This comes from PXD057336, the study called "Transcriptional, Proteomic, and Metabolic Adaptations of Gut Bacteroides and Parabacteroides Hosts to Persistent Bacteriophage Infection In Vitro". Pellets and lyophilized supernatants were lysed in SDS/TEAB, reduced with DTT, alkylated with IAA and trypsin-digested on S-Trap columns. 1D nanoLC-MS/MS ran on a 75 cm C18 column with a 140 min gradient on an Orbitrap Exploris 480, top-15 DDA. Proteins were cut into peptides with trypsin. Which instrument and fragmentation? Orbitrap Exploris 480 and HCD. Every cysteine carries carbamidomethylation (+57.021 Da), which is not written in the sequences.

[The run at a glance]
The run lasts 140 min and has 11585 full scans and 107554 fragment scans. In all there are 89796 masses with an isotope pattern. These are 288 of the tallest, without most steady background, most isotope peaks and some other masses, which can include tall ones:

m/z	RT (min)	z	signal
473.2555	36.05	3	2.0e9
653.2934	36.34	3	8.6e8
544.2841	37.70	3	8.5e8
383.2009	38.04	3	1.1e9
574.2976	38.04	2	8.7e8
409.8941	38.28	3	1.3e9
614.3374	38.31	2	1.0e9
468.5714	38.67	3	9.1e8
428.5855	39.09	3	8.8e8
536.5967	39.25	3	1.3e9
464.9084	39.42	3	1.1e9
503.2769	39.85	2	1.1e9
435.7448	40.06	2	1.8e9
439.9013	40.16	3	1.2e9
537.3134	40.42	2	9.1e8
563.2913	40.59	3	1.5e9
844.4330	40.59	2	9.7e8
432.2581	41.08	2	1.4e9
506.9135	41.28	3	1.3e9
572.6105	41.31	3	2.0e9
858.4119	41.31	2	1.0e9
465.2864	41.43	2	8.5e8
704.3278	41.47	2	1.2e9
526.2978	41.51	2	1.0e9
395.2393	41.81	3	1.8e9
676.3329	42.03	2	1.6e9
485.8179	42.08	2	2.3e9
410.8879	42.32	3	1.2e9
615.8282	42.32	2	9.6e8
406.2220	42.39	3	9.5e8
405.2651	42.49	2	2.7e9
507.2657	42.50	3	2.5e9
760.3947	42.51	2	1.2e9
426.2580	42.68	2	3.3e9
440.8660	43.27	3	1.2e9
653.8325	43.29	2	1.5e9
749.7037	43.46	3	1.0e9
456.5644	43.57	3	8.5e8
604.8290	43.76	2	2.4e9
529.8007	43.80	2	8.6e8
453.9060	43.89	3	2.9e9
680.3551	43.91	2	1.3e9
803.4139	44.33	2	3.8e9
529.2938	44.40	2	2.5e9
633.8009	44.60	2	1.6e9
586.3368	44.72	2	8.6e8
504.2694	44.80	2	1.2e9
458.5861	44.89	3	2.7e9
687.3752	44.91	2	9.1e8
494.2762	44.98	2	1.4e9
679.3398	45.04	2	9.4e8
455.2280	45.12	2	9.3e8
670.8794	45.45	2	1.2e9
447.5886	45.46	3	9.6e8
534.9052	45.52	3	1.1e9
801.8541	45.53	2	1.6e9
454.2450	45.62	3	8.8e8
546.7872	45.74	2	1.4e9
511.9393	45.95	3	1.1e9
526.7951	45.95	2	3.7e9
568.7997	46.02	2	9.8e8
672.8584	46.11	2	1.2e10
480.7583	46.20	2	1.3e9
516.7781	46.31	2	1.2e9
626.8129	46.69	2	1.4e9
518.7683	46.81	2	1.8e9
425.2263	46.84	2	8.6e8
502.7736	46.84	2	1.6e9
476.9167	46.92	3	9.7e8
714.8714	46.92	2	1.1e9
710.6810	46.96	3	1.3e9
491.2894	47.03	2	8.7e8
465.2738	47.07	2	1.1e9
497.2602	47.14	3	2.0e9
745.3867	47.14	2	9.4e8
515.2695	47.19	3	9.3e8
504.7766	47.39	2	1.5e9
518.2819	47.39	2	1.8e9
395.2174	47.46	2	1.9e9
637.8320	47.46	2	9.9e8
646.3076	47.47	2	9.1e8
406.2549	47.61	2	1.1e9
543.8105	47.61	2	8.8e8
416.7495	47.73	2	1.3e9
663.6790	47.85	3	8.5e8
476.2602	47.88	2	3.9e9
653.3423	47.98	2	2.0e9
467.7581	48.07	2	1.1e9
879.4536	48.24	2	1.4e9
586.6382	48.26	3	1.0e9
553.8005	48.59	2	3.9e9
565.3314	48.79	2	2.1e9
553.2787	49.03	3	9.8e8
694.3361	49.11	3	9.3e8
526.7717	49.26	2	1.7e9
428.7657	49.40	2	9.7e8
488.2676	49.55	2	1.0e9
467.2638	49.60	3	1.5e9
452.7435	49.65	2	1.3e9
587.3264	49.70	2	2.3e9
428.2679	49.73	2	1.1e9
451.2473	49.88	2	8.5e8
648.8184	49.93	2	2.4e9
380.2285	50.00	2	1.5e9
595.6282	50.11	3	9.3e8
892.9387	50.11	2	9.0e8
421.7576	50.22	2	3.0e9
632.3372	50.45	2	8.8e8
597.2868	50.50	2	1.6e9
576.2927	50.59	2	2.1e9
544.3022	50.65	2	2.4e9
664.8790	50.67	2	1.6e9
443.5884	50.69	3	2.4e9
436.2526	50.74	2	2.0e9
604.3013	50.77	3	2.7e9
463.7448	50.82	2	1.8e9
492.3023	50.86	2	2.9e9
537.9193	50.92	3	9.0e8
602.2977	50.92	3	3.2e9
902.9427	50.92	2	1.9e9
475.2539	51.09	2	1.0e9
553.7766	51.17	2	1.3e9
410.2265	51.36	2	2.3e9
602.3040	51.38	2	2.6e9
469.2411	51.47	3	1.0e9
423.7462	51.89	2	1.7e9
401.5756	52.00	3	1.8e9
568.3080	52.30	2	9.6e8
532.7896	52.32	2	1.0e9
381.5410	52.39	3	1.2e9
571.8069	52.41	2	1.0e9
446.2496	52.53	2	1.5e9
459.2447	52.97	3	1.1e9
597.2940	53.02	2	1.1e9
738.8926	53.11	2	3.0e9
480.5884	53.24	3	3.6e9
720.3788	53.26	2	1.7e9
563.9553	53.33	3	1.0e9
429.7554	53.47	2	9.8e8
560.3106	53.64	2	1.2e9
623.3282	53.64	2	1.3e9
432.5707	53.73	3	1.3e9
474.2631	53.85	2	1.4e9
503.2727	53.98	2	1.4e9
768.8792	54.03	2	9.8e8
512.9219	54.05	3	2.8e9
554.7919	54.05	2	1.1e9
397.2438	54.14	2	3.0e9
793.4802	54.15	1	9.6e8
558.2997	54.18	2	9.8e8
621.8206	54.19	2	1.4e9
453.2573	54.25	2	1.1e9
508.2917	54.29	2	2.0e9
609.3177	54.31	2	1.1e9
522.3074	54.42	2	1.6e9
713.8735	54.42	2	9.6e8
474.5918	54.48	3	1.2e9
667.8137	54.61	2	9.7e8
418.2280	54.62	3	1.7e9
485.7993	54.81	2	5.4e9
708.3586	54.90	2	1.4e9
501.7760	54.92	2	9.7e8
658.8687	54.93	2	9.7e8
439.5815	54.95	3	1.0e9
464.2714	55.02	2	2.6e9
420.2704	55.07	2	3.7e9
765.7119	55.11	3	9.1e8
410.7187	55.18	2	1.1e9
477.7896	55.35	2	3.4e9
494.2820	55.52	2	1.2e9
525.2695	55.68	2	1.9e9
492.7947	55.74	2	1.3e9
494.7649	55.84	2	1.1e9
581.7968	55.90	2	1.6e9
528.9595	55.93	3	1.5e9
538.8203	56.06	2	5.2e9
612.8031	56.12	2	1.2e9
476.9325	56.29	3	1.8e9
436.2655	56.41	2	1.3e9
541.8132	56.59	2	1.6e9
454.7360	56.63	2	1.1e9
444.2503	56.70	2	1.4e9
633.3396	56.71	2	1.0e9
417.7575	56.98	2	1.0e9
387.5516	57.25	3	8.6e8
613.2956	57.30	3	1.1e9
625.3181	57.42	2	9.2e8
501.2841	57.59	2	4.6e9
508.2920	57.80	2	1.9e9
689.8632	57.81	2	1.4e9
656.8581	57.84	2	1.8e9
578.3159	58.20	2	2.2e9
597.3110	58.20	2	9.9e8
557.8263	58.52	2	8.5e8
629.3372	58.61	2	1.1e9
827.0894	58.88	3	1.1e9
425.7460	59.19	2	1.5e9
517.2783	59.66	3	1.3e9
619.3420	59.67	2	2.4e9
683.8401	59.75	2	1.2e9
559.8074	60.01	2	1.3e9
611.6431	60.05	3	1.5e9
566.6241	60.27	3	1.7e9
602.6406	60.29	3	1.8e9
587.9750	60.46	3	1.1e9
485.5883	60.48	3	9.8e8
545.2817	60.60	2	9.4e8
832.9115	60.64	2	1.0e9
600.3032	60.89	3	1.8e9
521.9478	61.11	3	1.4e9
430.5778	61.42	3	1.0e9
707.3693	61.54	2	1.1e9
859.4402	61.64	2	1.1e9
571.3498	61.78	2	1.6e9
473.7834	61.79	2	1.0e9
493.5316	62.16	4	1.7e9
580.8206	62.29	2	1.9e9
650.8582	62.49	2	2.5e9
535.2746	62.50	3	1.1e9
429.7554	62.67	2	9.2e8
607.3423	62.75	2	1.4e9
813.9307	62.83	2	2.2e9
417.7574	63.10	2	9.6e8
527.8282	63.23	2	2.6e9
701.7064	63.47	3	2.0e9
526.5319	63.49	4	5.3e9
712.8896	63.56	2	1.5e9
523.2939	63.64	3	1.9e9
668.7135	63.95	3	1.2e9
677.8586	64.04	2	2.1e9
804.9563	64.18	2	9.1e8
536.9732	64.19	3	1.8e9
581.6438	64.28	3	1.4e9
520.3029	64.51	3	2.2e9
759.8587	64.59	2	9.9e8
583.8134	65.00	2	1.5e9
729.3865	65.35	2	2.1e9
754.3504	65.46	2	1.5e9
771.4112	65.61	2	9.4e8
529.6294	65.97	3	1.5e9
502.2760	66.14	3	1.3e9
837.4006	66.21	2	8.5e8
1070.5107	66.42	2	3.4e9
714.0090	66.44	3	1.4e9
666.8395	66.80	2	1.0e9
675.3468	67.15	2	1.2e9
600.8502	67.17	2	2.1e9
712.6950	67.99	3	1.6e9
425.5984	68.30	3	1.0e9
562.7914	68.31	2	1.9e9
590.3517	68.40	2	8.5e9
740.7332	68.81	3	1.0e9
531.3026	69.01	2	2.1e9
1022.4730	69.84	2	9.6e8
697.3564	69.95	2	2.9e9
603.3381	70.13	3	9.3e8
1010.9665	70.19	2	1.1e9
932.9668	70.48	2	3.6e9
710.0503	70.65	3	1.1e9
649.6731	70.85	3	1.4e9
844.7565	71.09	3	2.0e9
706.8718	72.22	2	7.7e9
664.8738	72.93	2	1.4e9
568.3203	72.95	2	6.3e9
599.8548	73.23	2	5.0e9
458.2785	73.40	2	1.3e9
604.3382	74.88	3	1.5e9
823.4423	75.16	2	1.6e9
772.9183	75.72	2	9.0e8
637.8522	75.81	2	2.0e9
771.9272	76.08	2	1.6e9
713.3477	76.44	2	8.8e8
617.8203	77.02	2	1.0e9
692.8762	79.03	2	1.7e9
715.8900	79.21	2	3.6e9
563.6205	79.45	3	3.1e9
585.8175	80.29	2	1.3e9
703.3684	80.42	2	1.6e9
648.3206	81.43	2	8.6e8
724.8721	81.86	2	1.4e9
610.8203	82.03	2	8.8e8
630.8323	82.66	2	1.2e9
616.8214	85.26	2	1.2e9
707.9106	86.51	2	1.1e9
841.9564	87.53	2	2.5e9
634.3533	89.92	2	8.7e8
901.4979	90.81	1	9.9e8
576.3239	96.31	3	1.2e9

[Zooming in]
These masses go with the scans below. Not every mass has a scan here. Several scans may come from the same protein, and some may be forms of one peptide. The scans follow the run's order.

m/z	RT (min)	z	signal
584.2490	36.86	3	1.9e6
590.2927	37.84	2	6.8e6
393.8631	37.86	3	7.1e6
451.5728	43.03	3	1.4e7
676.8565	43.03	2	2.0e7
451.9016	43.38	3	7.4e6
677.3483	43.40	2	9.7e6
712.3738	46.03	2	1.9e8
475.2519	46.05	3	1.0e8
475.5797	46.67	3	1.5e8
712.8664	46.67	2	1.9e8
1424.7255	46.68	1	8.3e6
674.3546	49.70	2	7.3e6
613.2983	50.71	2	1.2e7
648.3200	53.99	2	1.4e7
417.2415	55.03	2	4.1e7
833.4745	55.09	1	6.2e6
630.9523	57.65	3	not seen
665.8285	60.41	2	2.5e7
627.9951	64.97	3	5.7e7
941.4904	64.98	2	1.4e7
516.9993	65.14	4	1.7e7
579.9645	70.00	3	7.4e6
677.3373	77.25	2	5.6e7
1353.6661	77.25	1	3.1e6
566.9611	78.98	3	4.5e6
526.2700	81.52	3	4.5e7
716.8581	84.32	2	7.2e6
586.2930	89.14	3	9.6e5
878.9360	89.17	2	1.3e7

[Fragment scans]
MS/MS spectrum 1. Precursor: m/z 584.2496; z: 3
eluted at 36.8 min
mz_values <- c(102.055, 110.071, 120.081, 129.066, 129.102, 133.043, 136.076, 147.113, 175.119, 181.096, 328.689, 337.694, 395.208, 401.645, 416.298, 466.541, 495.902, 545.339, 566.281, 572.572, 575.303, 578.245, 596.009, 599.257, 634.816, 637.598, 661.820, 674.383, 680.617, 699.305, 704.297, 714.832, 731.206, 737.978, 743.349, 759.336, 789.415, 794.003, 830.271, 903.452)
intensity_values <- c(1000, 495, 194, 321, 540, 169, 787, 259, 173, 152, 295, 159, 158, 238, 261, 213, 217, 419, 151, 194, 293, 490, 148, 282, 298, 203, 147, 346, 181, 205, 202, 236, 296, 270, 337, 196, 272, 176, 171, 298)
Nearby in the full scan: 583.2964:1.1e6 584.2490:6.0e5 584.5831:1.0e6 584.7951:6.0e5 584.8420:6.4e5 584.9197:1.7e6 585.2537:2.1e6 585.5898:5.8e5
Matched peaks: y1 at 147.113, y3 at 416.298, y4 at 545.339, y5 at 674.383, y5^2 at 337.694, y6 at 789.415, y6^2 at 395.208, y7 at 903.452, y1-H2O at 129.102, y5-H2O^2 at 328.689, b6-H2O at 830.271, a1 at 102.055, p-H2O^3 at 578.245, imm H at 110.071, imm C(cam) at 133.043, imm Y at 136.076
Proposed sequence: EYCHEENDEELRK (99%)
Protein: Polyribonucleotide nucleotidyltransferase (pnp, A0A7K0I4Z4, Parabacteroides distasonis)

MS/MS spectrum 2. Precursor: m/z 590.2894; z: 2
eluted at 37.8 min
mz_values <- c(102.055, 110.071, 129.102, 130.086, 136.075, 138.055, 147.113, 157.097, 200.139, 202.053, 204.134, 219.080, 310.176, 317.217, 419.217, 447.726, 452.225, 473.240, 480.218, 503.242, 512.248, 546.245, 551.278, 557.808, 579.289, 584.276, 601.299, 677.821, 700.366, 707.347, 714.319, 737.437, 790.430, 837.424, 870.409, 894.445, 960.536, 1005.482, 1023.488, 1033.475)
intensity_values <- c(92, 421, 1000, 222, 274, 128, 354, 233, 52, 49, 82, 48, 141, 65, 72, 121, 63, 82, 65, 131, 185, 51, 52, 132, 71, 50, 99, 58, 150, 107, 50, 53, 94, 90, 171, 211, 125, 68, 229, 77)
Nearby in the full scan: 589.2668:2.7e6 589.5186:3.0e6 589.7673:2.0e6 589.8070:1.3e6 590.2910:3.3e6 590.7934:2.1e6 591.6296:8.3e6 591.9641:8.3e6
Matched peaks: y1 at 147.113, y2 at 310.176, y3 at 473.240, y4 at 601.299, y5 at 700.366, y6 at 837.424, y6^2 at 419.217, y7 at 894.445, y7^2 at 447.726, y8 at 1023.488, y8^2 at 512.248, b2 at 157.097, b5 at 480.218, b6 at 579.289, b7 at 707.347, b8 at 870.409, b9 at 1033.475, y1-NH3 at 130.086, y4-NH3 at 584.276, y8-H2O at 1005.482, y8-H2O^2 at 503.242, a2 at 129.102, a5 at 452.225, imm E at 102.055, imm H at 110.071, imm Y at 136.075
Proposed sequence: GVEGHVQYYK (90%)
Protein: DUF3298 domain-containing protein (DWX27_00910, A0AAQ0LTD3, Bacteroides intestinalis)

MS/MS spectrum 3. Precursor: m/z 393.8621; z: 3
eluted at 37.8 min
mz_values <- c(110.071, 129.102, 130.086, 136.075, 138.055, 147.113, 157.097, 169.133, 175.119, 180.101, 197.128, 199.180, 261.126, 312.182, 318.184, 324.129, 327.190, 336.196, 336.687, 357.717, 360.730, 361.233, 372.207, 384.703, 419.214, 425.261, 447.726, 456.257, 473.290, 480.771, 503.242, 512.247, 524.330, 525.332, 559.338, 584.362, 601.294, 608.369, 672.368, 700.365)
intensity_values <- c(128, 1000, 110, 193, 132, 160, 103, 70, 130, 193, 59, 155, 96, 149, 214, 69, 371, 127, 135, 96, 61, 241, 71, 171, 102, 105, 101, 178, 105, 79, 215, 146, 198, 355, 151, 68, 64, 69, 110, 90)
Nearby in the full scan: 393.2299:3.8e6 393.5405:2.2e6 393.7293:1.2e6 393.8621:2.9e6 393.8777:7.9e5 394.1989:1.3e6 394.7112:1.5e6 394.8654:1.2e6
Same neutral mass as scan 2, in a different charge state and at about the same time. The peaks in common include that scan's b2, y1, y4, y5, y6^2, y7^2 and y8^2.
Matched peaks: y1 at 147.113, y4 at 601.294, y5 at 700.365, y6^2 at 419.214, y7^2 at 447.726, y8^2 at 512.247, b2 at 157.097, y1-NH3 at 130.086, y8-H2O^2 at 503.242, a2 at 129.102, EGH internal at 324.129, imm H at 110.071, imm Y at 136.075
Proposed sequence: GVEGHVQYYK (90%)
Protein: DUF3298 domain-containing protein (DWX27_00910, A0AAQ0LTD3, Bacteroides intestinalis)

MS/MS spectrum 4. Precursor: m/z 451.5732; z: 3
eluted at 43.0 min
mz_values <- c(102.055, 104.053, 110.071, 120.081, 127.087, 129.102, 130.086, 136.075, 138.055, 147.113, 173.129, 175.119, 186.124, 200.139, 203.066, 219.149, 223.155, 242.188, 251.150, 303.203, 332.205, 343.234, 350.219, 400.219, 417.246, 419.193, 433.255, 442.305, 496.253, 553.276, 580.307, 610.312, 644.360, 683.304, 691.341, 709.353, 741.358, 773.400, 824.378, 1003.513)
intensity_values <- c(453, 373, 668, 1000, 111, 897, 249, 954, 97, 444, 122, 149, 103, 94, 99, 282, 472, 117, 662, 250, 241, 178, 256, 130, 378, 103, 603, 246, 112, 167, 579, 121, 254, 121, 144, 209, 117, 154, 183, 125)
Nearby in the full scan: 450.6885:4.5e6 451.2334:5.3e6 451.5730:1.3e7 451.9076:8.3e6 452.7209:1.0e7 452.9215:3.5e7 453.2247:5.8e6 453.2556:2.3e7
Matched peaks: y1 at 147.113, y3 at 303.203, y4 at 417.246, y5 at 580.307, y6 at 709.353, y7 at 824.378, b2 at 242.188, b3 at 343.234, b4 at 442.305, b6 at 644.360, b7 at 773.400, y1-H2O at 129.102, y1-NH3 at 130.086, y4-NH3 at 400.219, y6-H2O at 691.341, imm E at 102.055, imm Y at 136.075
Proposed sequence: KLTVSDEYNGVK (99%)
Protein: Large ribosomal subunit protein bL34 (rpmH, A0A139KUG8, Bacteroides intestinalis)

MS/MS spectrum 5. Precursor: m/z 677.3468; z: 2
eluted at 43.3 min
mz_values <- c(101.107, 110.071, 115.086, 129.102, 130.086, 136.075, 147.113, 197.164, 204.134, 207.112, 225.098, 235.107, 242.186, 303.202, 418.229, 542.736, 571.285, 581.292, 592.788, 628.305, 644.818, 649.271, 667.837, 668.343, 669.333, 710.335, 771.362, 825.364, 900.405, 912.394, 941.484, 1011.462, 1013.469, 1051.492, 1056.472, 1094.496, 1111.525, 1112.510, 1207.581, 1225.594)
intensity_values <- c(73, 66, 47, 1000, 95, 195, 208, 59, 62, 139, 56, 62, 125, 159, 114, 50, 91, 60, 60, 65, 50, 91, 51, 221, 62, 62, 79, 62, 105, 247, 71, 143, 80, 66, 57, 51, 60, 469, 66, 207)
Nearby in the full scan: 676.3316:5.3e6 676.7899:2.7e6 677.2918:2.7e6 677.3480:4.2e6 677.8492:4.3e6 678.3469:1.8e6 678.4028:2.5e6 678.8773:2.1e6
Relative to scan 4, the neutral mass is about 0.98 Da heavier. The peaks in common include that scan's b2, y1 and y3. Shifted by that mass: that scan's y4 to 418.229, y5 to 581.292, y6 to 710.335, y7 to 825.364.
Matched peaks: y1 at 147.113, y3 at 303.202, y4 at 418.229, y5 at 581.292, y6 at 710.335, y7 at 825.364, y8 at 912.394, y9 at 1011.462, y10 at 1112.510, y11 at 1225.594, b2 at 242.186, b9 at 1051.492, b11 at 1207.581, y1-H2O at 129.102, y1-NH3 at 130.086, y10-H2O at 1094.496, a1 at 101.107, p-H2O^2 at 668.343, imm Y at 136.075
Proposed sequence: KLTVSDEYN[Deamidated]GVK (99%)
Protein: Large ribosomal subunit protein bL34 (rpmH, A0A139KUG8, Bacteroides intestinalis)

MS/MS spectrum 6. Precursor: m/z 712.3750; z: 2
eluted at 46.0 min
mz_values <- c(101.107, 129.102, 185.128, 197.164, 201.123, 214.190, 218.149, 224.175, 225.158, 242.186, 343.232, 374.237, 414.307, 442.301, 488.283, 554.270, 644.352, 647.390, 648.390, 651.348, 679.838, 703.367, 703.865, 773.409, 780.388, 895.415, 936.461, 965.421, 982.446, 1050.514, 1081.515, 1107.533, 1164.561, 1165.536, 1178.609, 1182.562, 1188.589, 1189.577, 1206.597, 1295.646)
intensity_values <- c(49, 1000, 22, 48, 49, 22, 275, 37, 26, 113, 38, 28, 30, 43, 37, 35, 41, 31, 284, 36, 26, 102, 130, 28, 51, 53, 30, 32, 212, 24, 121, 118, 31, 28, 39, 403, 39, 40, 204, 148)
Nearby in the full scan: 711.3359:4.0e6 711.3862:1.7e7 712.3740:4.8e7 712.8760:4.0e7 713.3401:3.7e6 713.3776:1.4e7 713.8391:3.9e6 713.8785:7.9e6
Against scan 4, the neutral mass is about 71.04 Da heavier. Shared peaks include scan 4's b2, b3, b4, b6 and b7. Shifted by that mass: scan 4's y1 to 218.149 (y2 here), y3 to 374.237 (y4 here), y4 to 488.283 (y5 here), y5 to 651.348 (y6 here), y6 to 780.388 (y7 here).
Matched peaks: y2 at 218.149, y4 at 374.237, y5 at 488.283, y6 at 651.348, y7 at 780.388, y8 at 895.415, y9 at 982.446, y10 at 1081.515, y11 at 1182.562, y12 at 1295.646, b2 at 242.186, b3 at 343.232, b4 at 442.301, b6 at 644.352, b7 at 773.409, b8 at 936.461, b9 at 1050.514, b10 at 1107.533, b10^2 at 554.270, b11 at 1206.597, y2-NH3 at 201.123, y9-NH3 at 965.421, y11-H2O at 1164.561, y11-NH3 at 1165.536, b2-H2O at 224.175, b2-NH3 at 225.158, b11-H2O at 1188.589, b11-NH3 at 1189.577, a1 at 101.107, a2 at 214.190, a4 at 414.307, a11 at 1178.609, p-H2O^2 at 703.367, p-NH3^2 at 703.865
Proposed sequence: KLTVSDEYNGVKA (99%)
Protein: Large ribosomal subunit protein bL34 (rpmH, A0A139KUG8, Bacteroides intestinalis)

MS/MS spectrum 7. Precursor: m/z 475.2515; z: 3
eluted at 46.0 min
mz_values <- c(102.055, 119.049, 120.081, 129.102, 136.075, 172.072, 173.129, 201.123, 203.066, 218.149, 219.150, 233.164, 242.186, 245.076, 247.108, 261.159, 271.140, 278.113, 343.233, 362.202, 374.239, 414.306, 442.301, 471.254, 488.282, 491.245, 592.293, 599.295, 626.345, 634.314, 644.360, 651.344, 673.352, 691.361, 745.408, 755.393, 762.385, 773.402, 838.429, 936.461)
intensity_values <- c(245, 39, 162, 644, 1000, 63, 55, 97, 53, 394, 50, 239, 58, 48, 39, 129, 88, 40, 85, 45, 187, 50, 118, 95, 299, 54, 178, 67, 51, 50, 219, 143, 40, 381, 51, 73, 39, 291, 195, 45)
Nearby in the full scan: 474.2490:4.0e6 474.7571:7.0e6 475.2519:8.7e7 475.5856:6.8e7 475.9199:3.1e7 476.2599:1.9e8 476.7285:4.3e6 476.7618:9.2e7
The same neutral mass as scan 6, in a different charge state and at about the same time. Shared peaks include scan 6's b4, b6, b7, b8, y2, y4, y5 and y6.
Matched peaks: y2 at 218.149, y4 at 374.239, y5 at 488.282, y6 at 651.344, b2 at 242.186, b3 at 343.233, b4 at 442.301, b6 at 644.360, b7 at 773.402, b8 at 936.461, y2-NH3 at 201.123, y5-NH3 at 471.254, y6-NH3 at 634.314, b6-H2O at 626.345, b7-H2O at 755.393, a4 at 414.306, a7 at 745.408, NG internal at 172.072, SD internal at 203.066, DE internal at 245.076, NGV internal at 271.140, YN internal at 278.113, imm E at 102.055, imm Y at 136.075, y2 isotope at 219.150
Proposed sequence: KLTVSDEYNGVKA (99%)
Protein: Large ribosomal subunit protein bL34 (rpmH, A0A139KUG8, Bacteroides intestinalis)

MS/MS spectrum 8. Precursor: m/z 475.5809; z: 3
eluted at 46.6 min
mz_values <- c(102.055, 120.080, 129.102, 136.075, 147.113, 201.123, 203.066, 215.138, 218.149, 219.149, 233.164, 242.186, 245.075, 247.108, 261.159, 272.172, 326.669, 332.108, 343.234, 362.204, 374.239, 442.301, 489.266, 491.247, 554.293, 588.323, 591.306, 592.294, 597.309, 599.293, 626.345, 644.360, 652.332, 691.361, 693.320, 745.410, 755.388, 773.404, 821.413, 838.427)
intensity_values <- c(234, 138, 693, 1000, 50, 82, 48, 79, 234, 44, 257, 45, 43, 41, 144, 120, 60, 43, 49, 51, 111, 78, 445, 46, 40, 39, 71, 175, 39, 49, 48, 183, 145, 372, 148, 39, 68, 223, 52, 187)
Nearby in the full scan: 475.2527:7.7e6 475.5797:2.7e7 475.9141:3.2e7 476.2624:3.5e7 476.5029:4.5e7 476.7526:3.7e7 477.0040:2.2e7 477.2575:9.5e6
Compared with scan 6, the neutral mass is about 0.99 Da heavier. Shared peaks include that scan's b2, b3, b4, b6, b7, y2 and y4. Moved by the same mass: scan 6's y5 to 489.266, y6 to 652.332.
Matched peaks: y2 at 218.149, y4 at 374.239, y5 at 489.266, y6 at 652.332, y6^2 at 326.669, b2 at 242.186, b3 at 343.234, b4 at 442.301, b6 at 644.360, b7 at 773.404, y2-NH3 at 201.123, b6-H2O at 626.345, b7-H2O at 755.388, a7 at 745.410, SD internal at 203.066, LT internal at 215.138, DE internal at 245.075, SDE internal at 332.108, imm E at 102.055, imm Y at 136.075
Proposed sequence: KLTVSDEYN[Deamidated]GVKA (99%)
Protein: Large ribosomal subunit protein bL34 (rpmH, A0A139KUG8, Bacteroides intestinalis)

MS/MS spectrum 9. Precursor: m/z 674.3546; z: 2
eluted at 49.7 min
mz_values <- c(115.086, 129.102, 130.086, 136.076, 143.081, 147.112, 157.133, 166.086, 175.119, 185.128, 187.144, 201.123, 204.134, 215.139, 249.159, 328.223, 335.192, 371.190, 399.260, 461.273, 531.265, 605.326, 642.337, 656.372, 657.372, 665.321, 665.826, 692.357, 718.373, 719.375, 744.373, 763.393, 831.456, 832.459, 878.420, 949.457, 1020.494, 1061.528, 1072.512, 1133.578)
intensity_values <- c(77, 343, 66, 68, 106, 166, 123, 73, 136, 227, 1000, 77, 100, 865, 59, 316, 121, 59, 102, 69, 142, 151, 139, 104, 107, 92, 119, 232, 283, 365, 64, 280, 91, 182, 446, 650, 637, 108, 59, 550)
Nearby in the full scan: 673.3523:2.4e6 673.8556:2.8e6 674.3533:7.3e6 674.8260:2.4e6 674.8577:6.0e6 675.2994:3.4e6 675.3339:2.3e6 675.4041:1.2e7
Matched peaks: y1 at 147.112, y3 at 335.192, y6 at 605.326, y7 at 692.357, y8 at 763.393, y9 at 878.420, y10 at 949.457, y11 at 1020.494, y12 at 1133.578, b2 at 215.139, b3 at 328.223, b4 at 399.260, y1-H2O at 129.102, y1-NH3 at 130.086, a2 at 187.144, AA-CO internal at 115.086, AA internal at 143.081, LA-CO internal at 157.133, LA internal at 185.128, LAAD internal at 371.190
Proposed sequence: TILAADASGNVSTK (90%)
Protein: DUF5115 domain-containing protein (DWX27_10560, A0AAQ0LT62, Bacteroides intestinalis)

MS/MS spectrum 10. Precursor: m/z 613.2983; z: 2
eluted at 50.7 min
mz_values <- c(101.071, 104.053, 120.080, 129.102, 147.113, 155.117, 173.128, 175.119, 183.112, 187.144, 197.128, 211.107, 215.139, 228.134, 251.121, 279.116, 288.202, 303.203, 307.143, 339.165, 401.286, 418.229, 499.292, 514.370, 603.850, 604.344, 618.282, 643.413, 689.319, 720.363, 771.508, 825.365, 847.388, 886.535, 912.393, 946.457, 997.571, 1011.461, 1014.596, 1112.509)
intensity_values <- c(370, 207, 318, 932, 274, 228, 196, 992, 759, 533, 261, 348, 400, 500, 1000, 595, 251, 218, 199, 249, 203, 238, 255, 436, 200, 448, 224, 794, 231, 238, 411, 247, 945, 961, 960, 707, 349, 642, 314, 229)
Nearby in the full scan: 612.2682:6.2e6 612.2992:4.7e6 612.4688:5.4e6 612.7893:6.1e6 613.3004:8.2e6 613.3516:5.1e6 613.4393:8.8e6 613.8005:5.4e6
Against scan 5, the neutral mass is about 128.10 Da lighter. Shared peaks include scan 5's y1, y3, y4, y7, y8, y9 and y10.
Matched peaks: y1 at 147.113, y3 at 303.203, y4 at 418.229, y7 at 825.365, y8 at 912.393, y9 at 1011.461, y10 at 1112.509, b2 at 215.139, y1-H2O at 129.102, b2-H2O at 197.128, a2 at 187.144
Proposed sequence: LTVSDEYN[Deamidated]GVK (98%)
Protein: Large ribosomal subunit protein bL34 (rpmH, A0A139KUG8, Bacteroides intestinalis)

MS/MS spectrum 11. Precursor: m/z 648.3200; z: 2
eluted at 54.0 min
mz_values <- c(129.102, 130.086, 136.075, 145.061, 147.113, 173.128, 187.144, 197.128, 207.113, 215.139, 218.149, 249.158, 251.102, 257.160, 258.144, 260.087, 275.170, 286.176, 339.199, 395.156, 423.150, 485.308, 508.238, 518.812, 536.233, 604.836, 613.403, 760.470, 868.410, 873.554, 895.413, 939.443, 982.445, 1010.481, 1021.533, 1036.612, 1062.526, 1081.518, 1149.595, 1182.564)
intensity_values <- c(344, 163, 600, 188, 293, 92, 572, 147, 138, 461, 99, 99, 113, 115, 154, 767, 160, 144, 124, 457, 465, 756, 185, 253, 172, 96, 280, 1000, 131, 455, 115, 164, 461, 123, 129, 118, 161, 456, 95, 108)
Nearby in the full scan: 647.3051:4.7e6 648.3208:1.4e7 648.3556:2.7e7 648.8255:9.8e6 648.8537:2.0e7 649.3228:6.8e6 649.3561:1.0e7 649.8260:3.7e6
Compared with scan 6, this peptide measures about 128.11 Da lighter. Recurring here: that scan's y2, y8, y9, y10 and y11.
Matched peaks: y2 at 218.149, y8 at 895.413, y9 at 982.445, y10 at 1081.518, y11 at 1182.564, b2 at 215.139, b2-H2O at 197.128, a2 at 187.144, imm Y at 136.075
Proposed sequence: LTVSDEYNGVKA (80%) or LTVSDEYNVGKA (10%)
The order of two neighbouring residues is in doubt.
Protein: Large ribosomal subunit protein bL34 (rpmH, A0A139KUG8, Bacteroides intestinalis), if the peptide is right
Apparently also in the isolation window: SGDYIFKPIQK, charge 2, m/z 648.35; its peaks: b2 at 145.061, y1 at 147.113, b3 at 260.087, y2 at 275.170, b4 at 423.150, y4 at 485.308, b5 at 536.233, y5 at 613.403, y6 at 760.470, y7 at 873.554, b9 at 1021.533, y8 at 1036.612, b10 at 1149.595

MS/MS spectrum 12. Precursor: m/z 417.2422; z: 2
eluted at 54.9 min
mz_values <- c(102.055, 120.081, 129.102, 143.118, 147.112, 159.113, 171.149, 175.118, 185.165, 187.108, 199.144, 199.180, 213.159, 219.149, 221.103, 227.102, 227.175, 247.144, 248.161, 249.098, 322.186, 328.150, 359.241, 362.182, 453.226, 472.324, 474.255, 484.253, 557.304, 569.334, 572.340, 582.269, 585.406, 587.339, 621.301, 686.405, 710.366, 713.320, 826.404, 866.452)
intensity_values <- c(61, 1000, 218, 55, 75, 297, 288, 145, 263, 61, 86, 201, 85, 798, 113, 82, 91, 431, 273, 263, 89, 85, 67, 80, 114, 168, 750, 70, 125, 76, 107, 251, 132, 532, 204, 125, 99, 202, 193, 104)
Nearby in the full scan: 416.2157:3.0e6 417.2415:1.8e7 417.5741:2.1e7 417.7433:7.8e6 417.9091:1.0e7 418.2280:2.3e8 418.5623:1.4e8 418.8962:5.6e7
Matched peaks: y1 at 147.112, y2 at 248.161, y4 at 474.255, y5 at 587.339, y6 at 686.405, b2 at 247.144, y1-H2O at 129.102, a2 at 219.149, VI-CO internal at 185.165, VI internal at 213.159, PE internal at 227.102, PET internal at 328.150, imm E at 102.055, imm F at 120.081
Proposed sequence: FVIPETK (99%)
Protein: DUF5115 domain-containing protein (DWX27_10560, A0AAQ0LT62, Bacteroides intestinalis)

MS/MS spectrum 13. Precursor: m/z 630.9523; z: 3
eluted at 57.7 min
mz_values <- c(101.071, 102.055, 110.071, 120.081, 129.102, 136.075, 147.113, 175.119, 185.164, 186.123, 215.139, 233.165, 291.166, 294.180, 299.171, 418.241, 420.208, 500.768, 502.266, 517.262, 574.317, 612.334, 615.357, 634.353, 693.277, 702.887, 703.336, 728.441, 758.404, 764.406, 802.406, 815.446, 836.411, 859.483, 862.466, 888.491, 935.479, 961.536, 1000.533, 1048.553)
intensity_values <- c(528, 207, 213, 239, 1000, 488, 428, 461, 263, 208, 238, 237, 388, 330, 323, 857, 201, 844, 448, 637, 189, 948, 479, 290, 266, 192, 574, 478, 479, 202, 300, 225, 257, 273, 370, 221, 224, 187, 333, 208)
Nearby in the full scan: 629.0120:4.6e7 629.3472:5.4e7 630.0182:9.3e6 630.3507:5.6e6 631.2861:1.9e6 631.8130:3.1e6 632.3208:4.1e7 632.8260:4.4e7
Matched peaks: y1 at 147.113, y8 at 703.336, y9 at 802.406, y1-H2O at 129.102, y2-H2O at 186.123, imm Q at 101.071, imm E at 102.055
Proposed sequence: VDGDDAMSGQLVNEGAGAGK (60%) or something unlisted (40%)
Protein: DUF5115 domain-containing protein (DWX27_10560, A0AAQ0LT62, Bacteroides intestinalis), if the peptide is right

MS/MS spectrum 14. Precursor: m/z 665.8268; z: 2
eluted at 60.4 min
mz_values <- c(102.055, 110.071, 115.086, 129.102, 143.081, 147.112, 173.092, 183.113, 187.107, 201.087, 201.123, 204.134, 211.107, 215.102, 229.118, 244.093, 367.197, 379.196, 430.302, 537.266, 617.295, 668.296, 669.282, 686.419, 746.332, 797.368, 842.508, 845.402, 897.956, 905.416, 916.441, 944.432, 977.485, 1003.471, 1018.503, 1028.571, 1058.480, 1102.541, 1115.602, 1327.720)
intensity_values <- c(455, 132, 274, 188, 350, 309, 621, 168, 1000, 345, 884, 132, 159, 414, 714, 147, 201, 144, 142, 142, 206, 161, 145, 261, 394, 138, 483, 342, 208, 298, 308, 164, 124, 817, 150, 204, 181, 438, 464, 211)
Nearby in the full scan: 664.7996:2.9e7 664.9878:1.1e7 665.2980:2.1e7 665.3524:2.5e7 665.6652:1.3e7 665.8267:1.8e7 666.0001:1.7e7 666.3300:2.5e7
Matched peaks: y1 at 147.112, y2 at 204.134, y3 at 367.197, y5 at 617.295, y6 at 746.332, y7 at 845.402, y8 at 916.441, y9 at 1003.471, y10 at 1102.541, b2 at 229.118, y1-H2O at 129.102, y2-NH3 at 187.107, b2-H2O at 211.107, a1 at 102.055, a2 at 201.123
Proposed sequence: EVVSAVESYYGK (99%)
Protein: DUF5115 domain-containing protein (DWX27_10560, A0AAQ0LT62, Bacteroides intestinalis)
Apparently also in the isolation window: DVSGEGVQQGLLK, charge 2, m/z 665.35; its peaks: b2 at 215.102, y4 at 430.302, y6 at 686.419, y8 at 842.508, y10 at 1028.571, y11 at 1115.602

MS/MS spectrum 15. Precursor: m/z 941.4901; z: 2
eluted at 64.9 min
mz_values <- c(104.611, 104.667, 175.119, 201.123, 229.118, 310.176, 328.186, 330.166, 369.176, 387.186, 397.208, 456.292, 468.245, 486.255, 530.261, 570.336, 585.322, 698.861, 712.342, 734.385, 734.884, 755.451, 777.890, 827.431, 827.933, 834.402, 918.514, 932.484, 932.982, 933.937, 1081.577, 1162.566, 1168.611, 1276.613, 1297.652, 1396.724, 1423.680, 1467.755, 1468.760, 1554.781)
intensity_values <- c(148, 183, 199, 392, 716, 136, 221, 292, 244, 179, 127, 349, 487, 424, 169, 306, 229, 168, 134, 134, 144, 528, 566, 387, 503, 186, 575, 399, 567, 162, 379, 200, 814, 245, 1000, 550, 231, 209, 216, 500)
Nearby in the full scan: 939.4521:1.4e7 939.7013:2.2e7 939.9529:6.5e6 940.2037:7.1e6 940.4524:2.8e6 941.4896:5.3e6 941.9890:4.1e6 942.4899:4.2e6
Compared with scan 14, this peptide measures about 551.33 Da heavier. Recurring here: scan 14's b2. Shifted by that mass: scan 14's y2 to 755.451 (y7 here), y3 to 918.514 (y8 here), y5 to 1168.611 (y10 here), y6 to 1297.652 (y11 here), y7 to 1396.724 (y12 here).
Matched peaks: y1 at 175.119, y4 at 456.292, y5 at 570.336, y7 at 755.451, y8 at 918.514, y9 at 1081.577, y10 at 1168.611, y11 at 1297.652, y12 at 1396.724, y12^2 at 698.861, y13 at 1467.755, y13^2 at 734.385, y14 at 1554.781, y14^2 at 777.890, y15^2 at 827.431, b2 at 229.118, b3 at 328.186, b5 at 486.255, b6 at 585.322, b3-H2O at 310.176, b4-H2O at 397.208, b5-H2O at 468.245, a2 at 201.123, p-H2O^2 at 932.484, p-NH3^2 at 932.982, SAVE internal at 387.186, y13^2 isotope at 734.884, y15^2 isotope at 827.933, y13 isotope at 1468.760
Proposed sequence: EVVSAVESYYGKNPIAR (99%)
Protein: DUF5115 domain-containing protein (DWX27_10560, A0AAQ0LT62, Bacteroides intestinalis)

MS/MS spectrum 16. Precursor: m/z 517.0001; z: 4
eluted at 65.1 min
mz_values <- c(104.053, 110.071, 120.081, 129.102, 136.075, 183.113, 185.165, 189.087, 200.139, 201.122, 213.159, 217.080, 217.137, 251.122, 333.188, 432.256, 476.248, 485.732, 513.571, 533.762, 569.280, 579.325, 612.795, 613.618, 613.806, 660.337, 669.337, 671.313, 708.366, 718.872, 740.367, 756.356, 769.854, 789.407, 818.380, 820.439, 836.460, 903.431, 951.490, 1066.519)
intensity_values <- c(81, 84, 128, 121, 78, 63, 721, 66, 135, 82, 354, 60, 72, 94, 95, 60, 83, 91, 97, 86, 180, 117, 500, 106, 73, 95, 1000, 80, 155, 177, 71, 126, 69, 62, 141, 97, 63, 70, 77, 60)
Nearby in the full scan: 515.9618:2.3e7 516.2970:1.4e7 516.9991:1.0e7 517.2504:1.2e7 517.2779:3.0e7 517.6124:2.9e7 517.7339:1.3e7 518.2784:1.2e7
Matched peaks: no assignments
Proposed sequence: not identified
Several fragments fit a peptide of similar m/z: LVLSADDKEFVGTR, charge 3, m/z 517.28; its peaks: b2 at 213.159, y3 at 333.188, y4 at 432.256, y5 at 579.325, y6 at 708.366, y7 at 836.460, y8 at 951.490, y9 at 1066.519

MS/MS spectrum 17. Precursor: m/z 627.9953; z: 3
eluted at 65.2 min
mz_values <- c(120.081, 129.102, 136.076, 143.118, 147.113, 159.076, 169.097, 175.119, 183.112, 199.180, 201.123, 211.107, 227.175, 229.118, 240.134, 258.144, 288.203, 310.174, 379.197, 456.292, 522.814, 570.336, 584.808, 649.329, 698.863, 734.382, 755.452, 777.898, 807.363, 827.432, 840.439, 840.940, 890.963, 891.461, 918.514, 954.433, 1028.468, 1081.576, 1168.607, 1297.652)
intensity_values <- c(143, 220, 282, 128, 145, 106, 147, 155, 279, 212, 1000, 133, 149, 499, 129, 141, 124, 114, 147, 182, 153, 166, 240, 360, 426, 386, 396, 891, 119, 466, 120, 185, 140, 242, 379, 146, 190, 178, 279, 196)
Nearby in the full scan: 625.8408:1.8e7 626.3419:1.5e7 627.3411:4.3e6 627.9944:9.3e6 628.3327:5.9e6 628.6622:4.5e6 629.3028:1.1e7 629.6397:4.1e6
The same neutral mass as scan 15, at another charge and at about the same time. The peaks in common include that scan's y8, y9, y10, y11, y12^2, y13^2, y14^2 and y15^2.
Matched peaks: y1 at 175.119, y4 at 456.292, y5 at 570.336, y7 at 755.452, y8 at 918.514, y9 at 1081.576, y10 at 1168.607, y10^2 at 584.808, y11 at 1297.652, y11^2 at 649.329, y12^2 at 698.863, y13^2 at 734.382, y14^2 at 777.898, y15^2 at 827.432, b2 at 229.118, b2-H2O at 211.107, b3-H2O at 310.174, a2 at 201.123, SA internal at 159.076, VSA-H2O internal at 240.134, VSA internal at 258.144, imm Y at 136.076
Proposed sequence: EVVSAVESYYGKNPIAR (99%)
Protein: DUF5115 domain-containing protein (DWX27_10560, A0AAQ0LT62, Bacteroides intestinalis)

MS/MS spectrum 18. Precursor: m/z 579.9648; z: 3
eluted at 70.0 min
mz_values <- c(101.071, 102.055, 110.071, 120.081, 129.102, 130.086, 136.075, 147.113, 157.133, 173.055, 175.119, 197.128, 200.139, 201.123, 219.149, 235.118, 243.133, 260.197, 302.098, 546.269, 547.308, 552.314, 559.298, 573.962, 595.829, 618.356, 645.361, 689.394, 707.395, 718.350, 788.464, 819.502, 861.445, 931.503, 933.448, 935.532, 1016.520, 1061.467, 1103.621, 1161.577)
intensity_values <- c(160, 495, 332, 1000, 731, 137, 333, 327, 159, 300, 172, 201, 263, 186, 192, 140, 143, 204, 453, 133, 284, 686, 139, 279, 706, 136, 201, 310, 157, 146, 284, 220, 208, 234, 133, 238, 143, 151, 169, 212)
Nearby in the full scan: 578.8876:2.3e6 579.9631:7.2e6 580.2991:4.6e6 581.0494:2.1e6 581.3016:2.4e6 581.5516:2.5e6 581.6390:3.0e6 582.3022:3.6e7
Matched peaks: y1 at 175.119, y5 at 618.356, y6 at 689.394, y7 at 788.464, y8 at 935.532, y10 at 1103.621, y10^2 at 552.314, y11^2 at 595.829, y12^2 at 645.361, b2 at 173.055, b3 at 302.098, p-H2O^3 at 573.962, imm E at 102.055, imm F at 120.081
Proposed sequence: DGEFVSPAFVASKEVR (99%)
Protein: DUF5115 domain-containing protein (DWX27_10560, A0AAQ0LT62, Bacteroides intestinalis)

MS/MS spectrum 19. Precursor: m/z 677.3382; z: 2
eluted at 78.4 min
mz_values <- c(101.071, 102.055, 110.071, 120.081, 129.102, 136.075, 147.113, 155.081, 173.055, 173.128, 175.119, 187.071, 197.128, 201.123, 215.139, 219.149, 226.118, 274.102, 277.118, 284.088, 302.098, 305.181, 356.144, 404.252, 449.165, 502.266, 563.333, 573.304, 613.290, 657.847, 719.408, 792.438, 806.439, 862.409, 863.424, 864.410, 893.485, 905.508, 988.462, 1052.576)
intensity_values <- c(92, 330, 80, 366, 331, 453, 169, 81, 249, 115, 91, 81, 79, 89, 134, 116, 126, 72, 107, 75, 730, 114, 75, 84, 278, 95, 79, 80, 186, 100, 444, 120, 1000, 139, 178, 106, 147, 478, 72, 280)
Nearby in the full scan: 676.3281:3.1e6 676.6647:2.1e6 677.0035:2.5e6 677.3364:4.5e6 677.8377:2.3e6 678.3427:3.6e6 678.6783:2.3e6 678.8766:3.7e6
Compared with scan 18, the neutral mass is about 384.21 Da lighter. Shared peaks include scan 18's b2 and b3. Moved by the same mass: scan 18's y6 to 305.181 (y3 here), y7 to 404.252 (y4 here), y10 to 719.408 (y7 here).
Matched peaks: y1 at 147.113, y3 at 305.181, y4 at 404.252, y7 at 719.408, y8 at 806.439, y9 at 905.508, y10 at 1052.576, b2 at 173.055, b3 at 302.098, b4 at 449.165, y1-H2O at 129.102, b3-H2O at 284.088, a3 at 274.102, GE internal at 187.071, EF internal at 277.118, PAFVAS internal at 573.304, imm E at 102.055, imm F at 120.081
Proposed sequence: DGEFVSPAFVASK (99%)
Protein: DUF5115 domain-containing protein (DWX27_10560, A0AAQ0LT62, Bacteroides intestinalis)

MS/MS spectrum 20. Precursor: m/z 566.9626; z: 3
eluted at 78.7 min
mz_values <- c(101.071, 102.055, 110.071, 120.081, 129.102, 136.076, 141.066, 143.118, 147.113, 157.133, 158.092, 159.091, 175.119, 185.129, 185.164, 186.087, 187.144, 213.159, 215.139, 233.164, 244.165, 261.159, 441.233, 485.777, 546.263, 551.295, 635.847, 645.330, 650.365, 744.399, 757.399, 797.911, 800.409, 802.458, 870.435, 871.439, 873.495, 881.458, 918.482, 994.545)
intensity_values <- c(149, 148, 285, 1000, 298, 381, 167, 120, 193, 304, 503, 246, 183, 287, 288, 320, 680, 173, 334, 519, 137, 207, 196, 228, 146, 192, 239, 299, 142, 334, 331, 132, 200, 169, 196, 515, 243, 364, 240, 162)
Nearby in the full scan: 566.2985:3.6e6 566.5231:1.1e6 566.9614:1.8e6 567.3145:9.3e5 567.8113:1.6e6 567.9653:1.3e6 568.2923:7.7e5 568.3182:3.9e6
Matched peaks: y1 at 175.119, y5 at 546.263, y6 at 645.330, y7 at 744.399, y8 at 881.458, y8^2 at 441.233, y9 at 994.545, y11^2 at 635.847, y13^2 at 757.399, b2 at 186.087, b7-H2O at 800.409, a2 at 158.092, imm E at 102.055, imm H at 110.071, imm Y at 136.076, imm W at 159.091
Proposed sequence: NAGWYLLHVVNGAER (99%)
Protein: DUF5115 domain-containing protein (DWX27_10560, A0AAQ0LT62, Bacteroides intestinalis)

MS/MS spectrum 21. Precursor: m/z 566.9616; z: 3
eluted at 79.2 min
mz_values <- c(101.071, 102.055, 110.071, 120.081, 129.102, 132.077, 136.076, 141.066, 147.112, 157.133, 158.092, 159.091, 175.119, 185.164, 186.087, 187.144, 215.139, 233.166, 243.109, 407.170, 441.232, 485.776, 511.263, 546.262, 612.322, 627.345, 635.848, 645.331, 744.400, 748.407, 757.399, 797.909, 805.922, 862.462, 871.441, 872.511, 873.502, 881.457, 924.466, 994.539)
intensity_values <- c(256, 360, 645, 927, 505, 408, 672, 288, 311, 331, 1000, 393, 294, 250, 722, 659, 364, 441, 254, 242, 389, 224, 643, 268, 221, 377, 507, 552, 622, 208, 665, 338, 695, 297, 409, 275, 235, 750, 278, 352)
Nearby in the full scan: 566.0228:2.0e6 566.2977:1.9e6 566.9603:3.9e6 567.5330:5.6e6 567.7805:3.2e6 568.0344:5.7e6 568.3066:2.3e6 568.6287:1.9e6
Same precursor as scan 20 and at about the same time. The peaks in common include that scan's y5, y6, y7, y8, y8^2, y9, y11^2 and y13^2.
Matched peaks: y1 at 175.119, y5 at 546.262, y6 at 645.331, y7 at 744.400, y8 at 881.457, y8^2 at 441.232, y9 at 994.539, y11^2 at 635.848, y13^2 at 757.399, b2 at 186.087, b3 at 243.109, a2 at 158.092, GWY internal at 407.170, imm E at 102.055, imm H at 110.071, imm Y at 136.076, imm W at 159.091
Proposed sequence: NAGWYLLHVVNGAER (99%)
Protein: DUF5115 domain-containing protein (DWX27_10560, A0AAQ0LT62, Bacteroides intestinalis)

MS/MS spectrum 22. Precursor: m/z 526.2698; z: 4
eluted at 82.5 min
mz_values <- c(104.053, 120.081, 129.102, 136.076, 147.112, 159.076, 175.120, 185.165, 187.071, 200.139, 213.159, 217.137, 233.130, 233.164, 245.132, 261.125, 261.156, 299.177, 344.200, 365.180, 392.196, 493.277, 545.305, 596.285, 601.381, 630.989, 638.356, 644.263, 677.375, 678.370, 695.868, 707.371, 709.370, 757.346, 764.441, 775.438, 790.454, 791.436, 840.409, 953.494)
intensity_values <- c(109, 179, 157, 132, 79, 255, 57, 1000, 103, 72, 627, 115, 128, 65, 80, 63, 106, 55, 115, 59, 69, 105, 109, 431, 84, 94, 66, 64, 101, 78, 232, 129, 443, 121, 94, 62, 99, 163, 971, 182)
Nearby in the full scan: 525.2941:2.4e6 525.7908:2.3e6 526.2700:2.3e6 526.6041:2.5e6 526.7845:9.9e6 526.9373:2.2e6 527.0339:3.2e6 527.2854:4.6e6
Matched peaks: no assignments
Proposed sequence: unassigned
Several fragments fit a peptide of similar m/z: VLMLGFMNK, charge 2, m/z 526.78; its peaks: y1 at 147.112, b2 at 213.159, y2 at 261.156, b3 at 344.200, y3 at 392.196, y5 at 596.285, y6 at 709.370, y7 at 840.409, y8 at 953.494

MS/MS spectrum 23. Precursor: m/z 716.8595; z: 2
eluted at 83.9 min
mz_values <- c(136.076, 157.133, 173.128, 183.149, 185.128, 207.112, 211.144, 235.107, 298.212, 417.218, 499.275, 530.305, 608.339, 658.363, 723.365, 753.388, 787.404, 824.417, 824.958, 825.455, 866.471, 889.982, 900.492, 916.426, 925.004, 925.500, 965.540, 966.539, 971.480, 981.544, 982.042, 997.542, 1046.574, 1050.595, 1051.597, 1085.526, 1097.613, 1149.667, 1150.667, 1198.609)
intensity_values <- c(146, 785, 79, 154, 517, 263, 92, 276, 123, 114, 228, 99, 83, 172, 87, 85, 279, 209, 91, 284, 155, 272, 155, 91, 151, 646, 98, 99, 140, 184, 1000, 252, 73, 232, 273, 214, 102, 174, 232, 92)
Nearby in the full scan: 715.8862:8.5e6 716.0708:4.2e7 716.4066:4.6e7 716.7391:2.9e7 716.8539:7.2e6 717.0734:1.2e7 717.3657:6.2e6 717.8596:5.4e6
Matched peaks: y6 at 608.339, y7 at 723.365, y8 at 824.417, y9 at 971.480, y10 at 1085.526, y11 at 1198.609, b2 at 235.107, a2 at 207.112, imm Y at 136.076
Proposed sequence: AYLNFTDGTGVFK (99%)
Protein: DUF5115 domain-containing protein (DWX27_10560, A0AAQ0LT62, Bacteroides intestinalis)
Apparently also in the isolation window: AILAEIRPADVPLEQLNQR, charge 3, m/z 716.07; its peaks: b2 at 185.128, b3 at 298.212, y3 at 417.218, y4 at 530.305, y5 at 658.363, y6 at 787.404, y7 at 900.492, y8 at 997.542, b10 at 1050.595, b11 at 1149.667

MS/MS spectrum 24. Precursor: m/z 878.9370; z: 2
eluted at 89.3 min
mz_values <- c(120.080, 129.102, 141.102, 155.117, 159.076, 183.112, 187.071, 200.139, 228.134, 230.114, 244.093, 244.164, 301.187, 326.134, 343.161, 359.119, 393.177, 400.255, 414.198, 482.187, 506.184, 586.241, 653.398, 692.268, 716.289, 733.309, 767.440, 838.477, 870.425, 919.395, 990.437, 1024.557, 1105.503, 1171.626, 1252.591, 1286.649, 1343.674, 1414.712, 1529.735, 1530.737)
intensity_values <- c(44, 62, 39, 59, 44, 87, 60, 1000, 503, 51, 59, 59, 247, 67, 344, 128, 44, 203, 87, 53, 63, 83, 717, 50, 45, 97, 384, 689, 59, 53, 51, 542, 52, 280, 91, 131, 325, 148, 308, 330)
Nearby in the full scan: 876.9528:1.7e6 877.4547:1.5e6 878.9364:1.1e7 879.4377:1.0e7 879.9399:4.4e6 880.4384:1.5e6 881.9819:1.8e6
Matched peaks: y2 at 244.164, y3 at 301.187, y4 at 400.255, y7 at 653.398, y8 at 767.440, y9 at 838.477, y10 at 1024.557, y11 at 1171.626, y12 at 1286.649, y13 at 1343.674, y14 at 1414.712, y15 at 1529.735, b2 at 228.134, b3 at 343.161, b4 at 414.198, b6 at 586.241, b7 at 733.309, b8 at 919.395, b9 at 990.437, y1-H2O at 129.102, b3-NH3 at 326.134, b7-NH3 at 716.289, a2 at 200.139, p-NH3^2 at 870.425, DA-CO internal at 159.076, DA internal at 187.071, DAG internal at 244.093, DAGD internal at 359.119, imm F at 120.080, y15 isotope at 1530.737
Proposed sequence: NIDAGDFWANPGVVGPK (99%)
Protein: DUF5115 domain-containing protein (DWX27_10560, A0AAQ0LT62, Bacteroides intestinalis)

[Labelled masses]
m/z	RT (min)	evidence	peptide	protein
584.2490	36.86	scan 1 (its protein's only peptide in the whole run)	EYCHEENDEELRK	pnp (rests on one peptide)
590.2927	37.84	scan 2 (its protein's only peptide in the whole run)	GVEGHVQYYK	DUF3298 domain-containing protein (A0AAQ0LTD3) (rests on one peptide)
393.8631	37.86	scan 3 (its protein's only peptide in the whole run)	GVEGHVQYYK	DUF3298 domain-containing protein (A0AAQ0LTD3) (rests on one peptide)
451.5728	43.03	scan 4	KLTVSDEYNGVK	rpmH
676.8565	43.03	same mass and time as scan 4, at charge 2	KLTVSDEYNGVK	rpmH
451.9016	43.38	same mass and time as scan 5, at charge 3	KLTVSDEYN[Deamidated]GVK	rpmH
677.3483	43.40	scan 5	KLTVSDEYN[Deamidated]GVK	rpmH
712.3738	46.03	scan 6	KLTVSDEYNGVKA	rpmH
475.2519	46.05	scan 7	KLTVSDEYNGVKA	rpmH
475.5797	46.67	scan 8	KLTVSDEYN[Deamidated]GVKA	rpmH
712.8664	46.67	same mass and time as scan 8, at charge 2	KLTVSDEYN[Deamidated]GVKA	rpmH
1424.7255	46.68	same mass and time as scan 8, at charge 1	KLTVSDEYN[Deamidated]GVKA	rpmH
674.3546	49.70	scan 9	TILAADASGNVSTK	DUF5115 domain-containing protein (A0AAQ0LT62)
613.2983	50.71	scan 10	LTVSDEYN[Deamidated]GVK	rpmH
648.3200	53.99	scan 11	LTVSDEYNGVKA (uncertain)	rpmH, if the peptide is right
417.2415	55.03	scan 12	FVIPETK	DUF5115 domain-containing protein (A0AAQ0LT62)
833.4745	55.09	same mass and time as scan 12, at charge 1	FVIPETK	DUF5115 domain-containing protein (A0AAQ0LT62)
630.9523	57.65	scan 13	VDGDDAMSGQLVNEGAGAGK (uncertain)	DUF5115 domain-containing protein (A0AAQ0LT62), if the peptide is right
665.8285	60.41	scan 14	EVVSAVESYYGK	DUF5115 domain-containing protein (A0AAQ0LT62)
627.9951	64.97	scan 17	EVVSAVESYYGKNPIAR	DUF5115 domain-containing protein (A0AAQ0LT62)
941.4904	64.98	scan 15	EVVSAVESYYGKNPIAR	DUF5115 domain-containing protein (A0AAQ0LT62)
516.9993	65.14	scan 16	unknown	-
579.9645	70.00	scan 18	DGEFVSPAFVASKEVR	DUF5115 domain-containing protein (A0AAQ0LT62)
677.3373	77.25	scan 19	DGEFVSPAFVASK	DUF5115 domain-containing protein (A0AAQ0LT62)
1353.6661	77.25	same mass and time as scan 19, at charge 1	DGEFVSPAFVASK	DUF5115 domain-containing protein (A0AAQ0LT62)
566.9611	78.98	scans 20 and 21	NAGWYLLHVVNGAER	DUF5115 domain-containing protein (A0AAQ0LT62)
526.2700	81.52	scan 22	unknown	-
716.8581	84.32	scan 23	AYLNFTDGTGVFK	DUF5115 domain-containing protein (A0AAQ0LT62)
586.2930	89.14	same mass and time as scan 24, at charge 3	NIDAGDFWANPGVVGPK	DUF5115 domain-containing protein (A0AAQ0LT62)
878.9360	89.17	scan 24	NIDAGDFWANPGVVGPK	DUF5115 domain-containing protein (A0AAQ0LT62)

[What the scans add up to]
- Scans 4, 5, 6, 7, 8 and 10: 3 peptides of Large ribosomal subunit protein bL34 (rpmH, A0A139KUG8, Bacteroides intestinalis). These scans cover residues 41-53 of its 53 residues. Scan 11 may belong here too.
- Scans 9, 12, 14, 15, 17, 18, 19, 20, 21, 23 and 24: 9 peptides of DUF5115 domain-containing protein (DWX27_10560, A0AAQ0LT62, Bacteroides intestinalis). These scans cover residues 95-125, 214-230, 353-367, 395-417 and 459-471 of its 471 residues. Scan 13 may belong here too.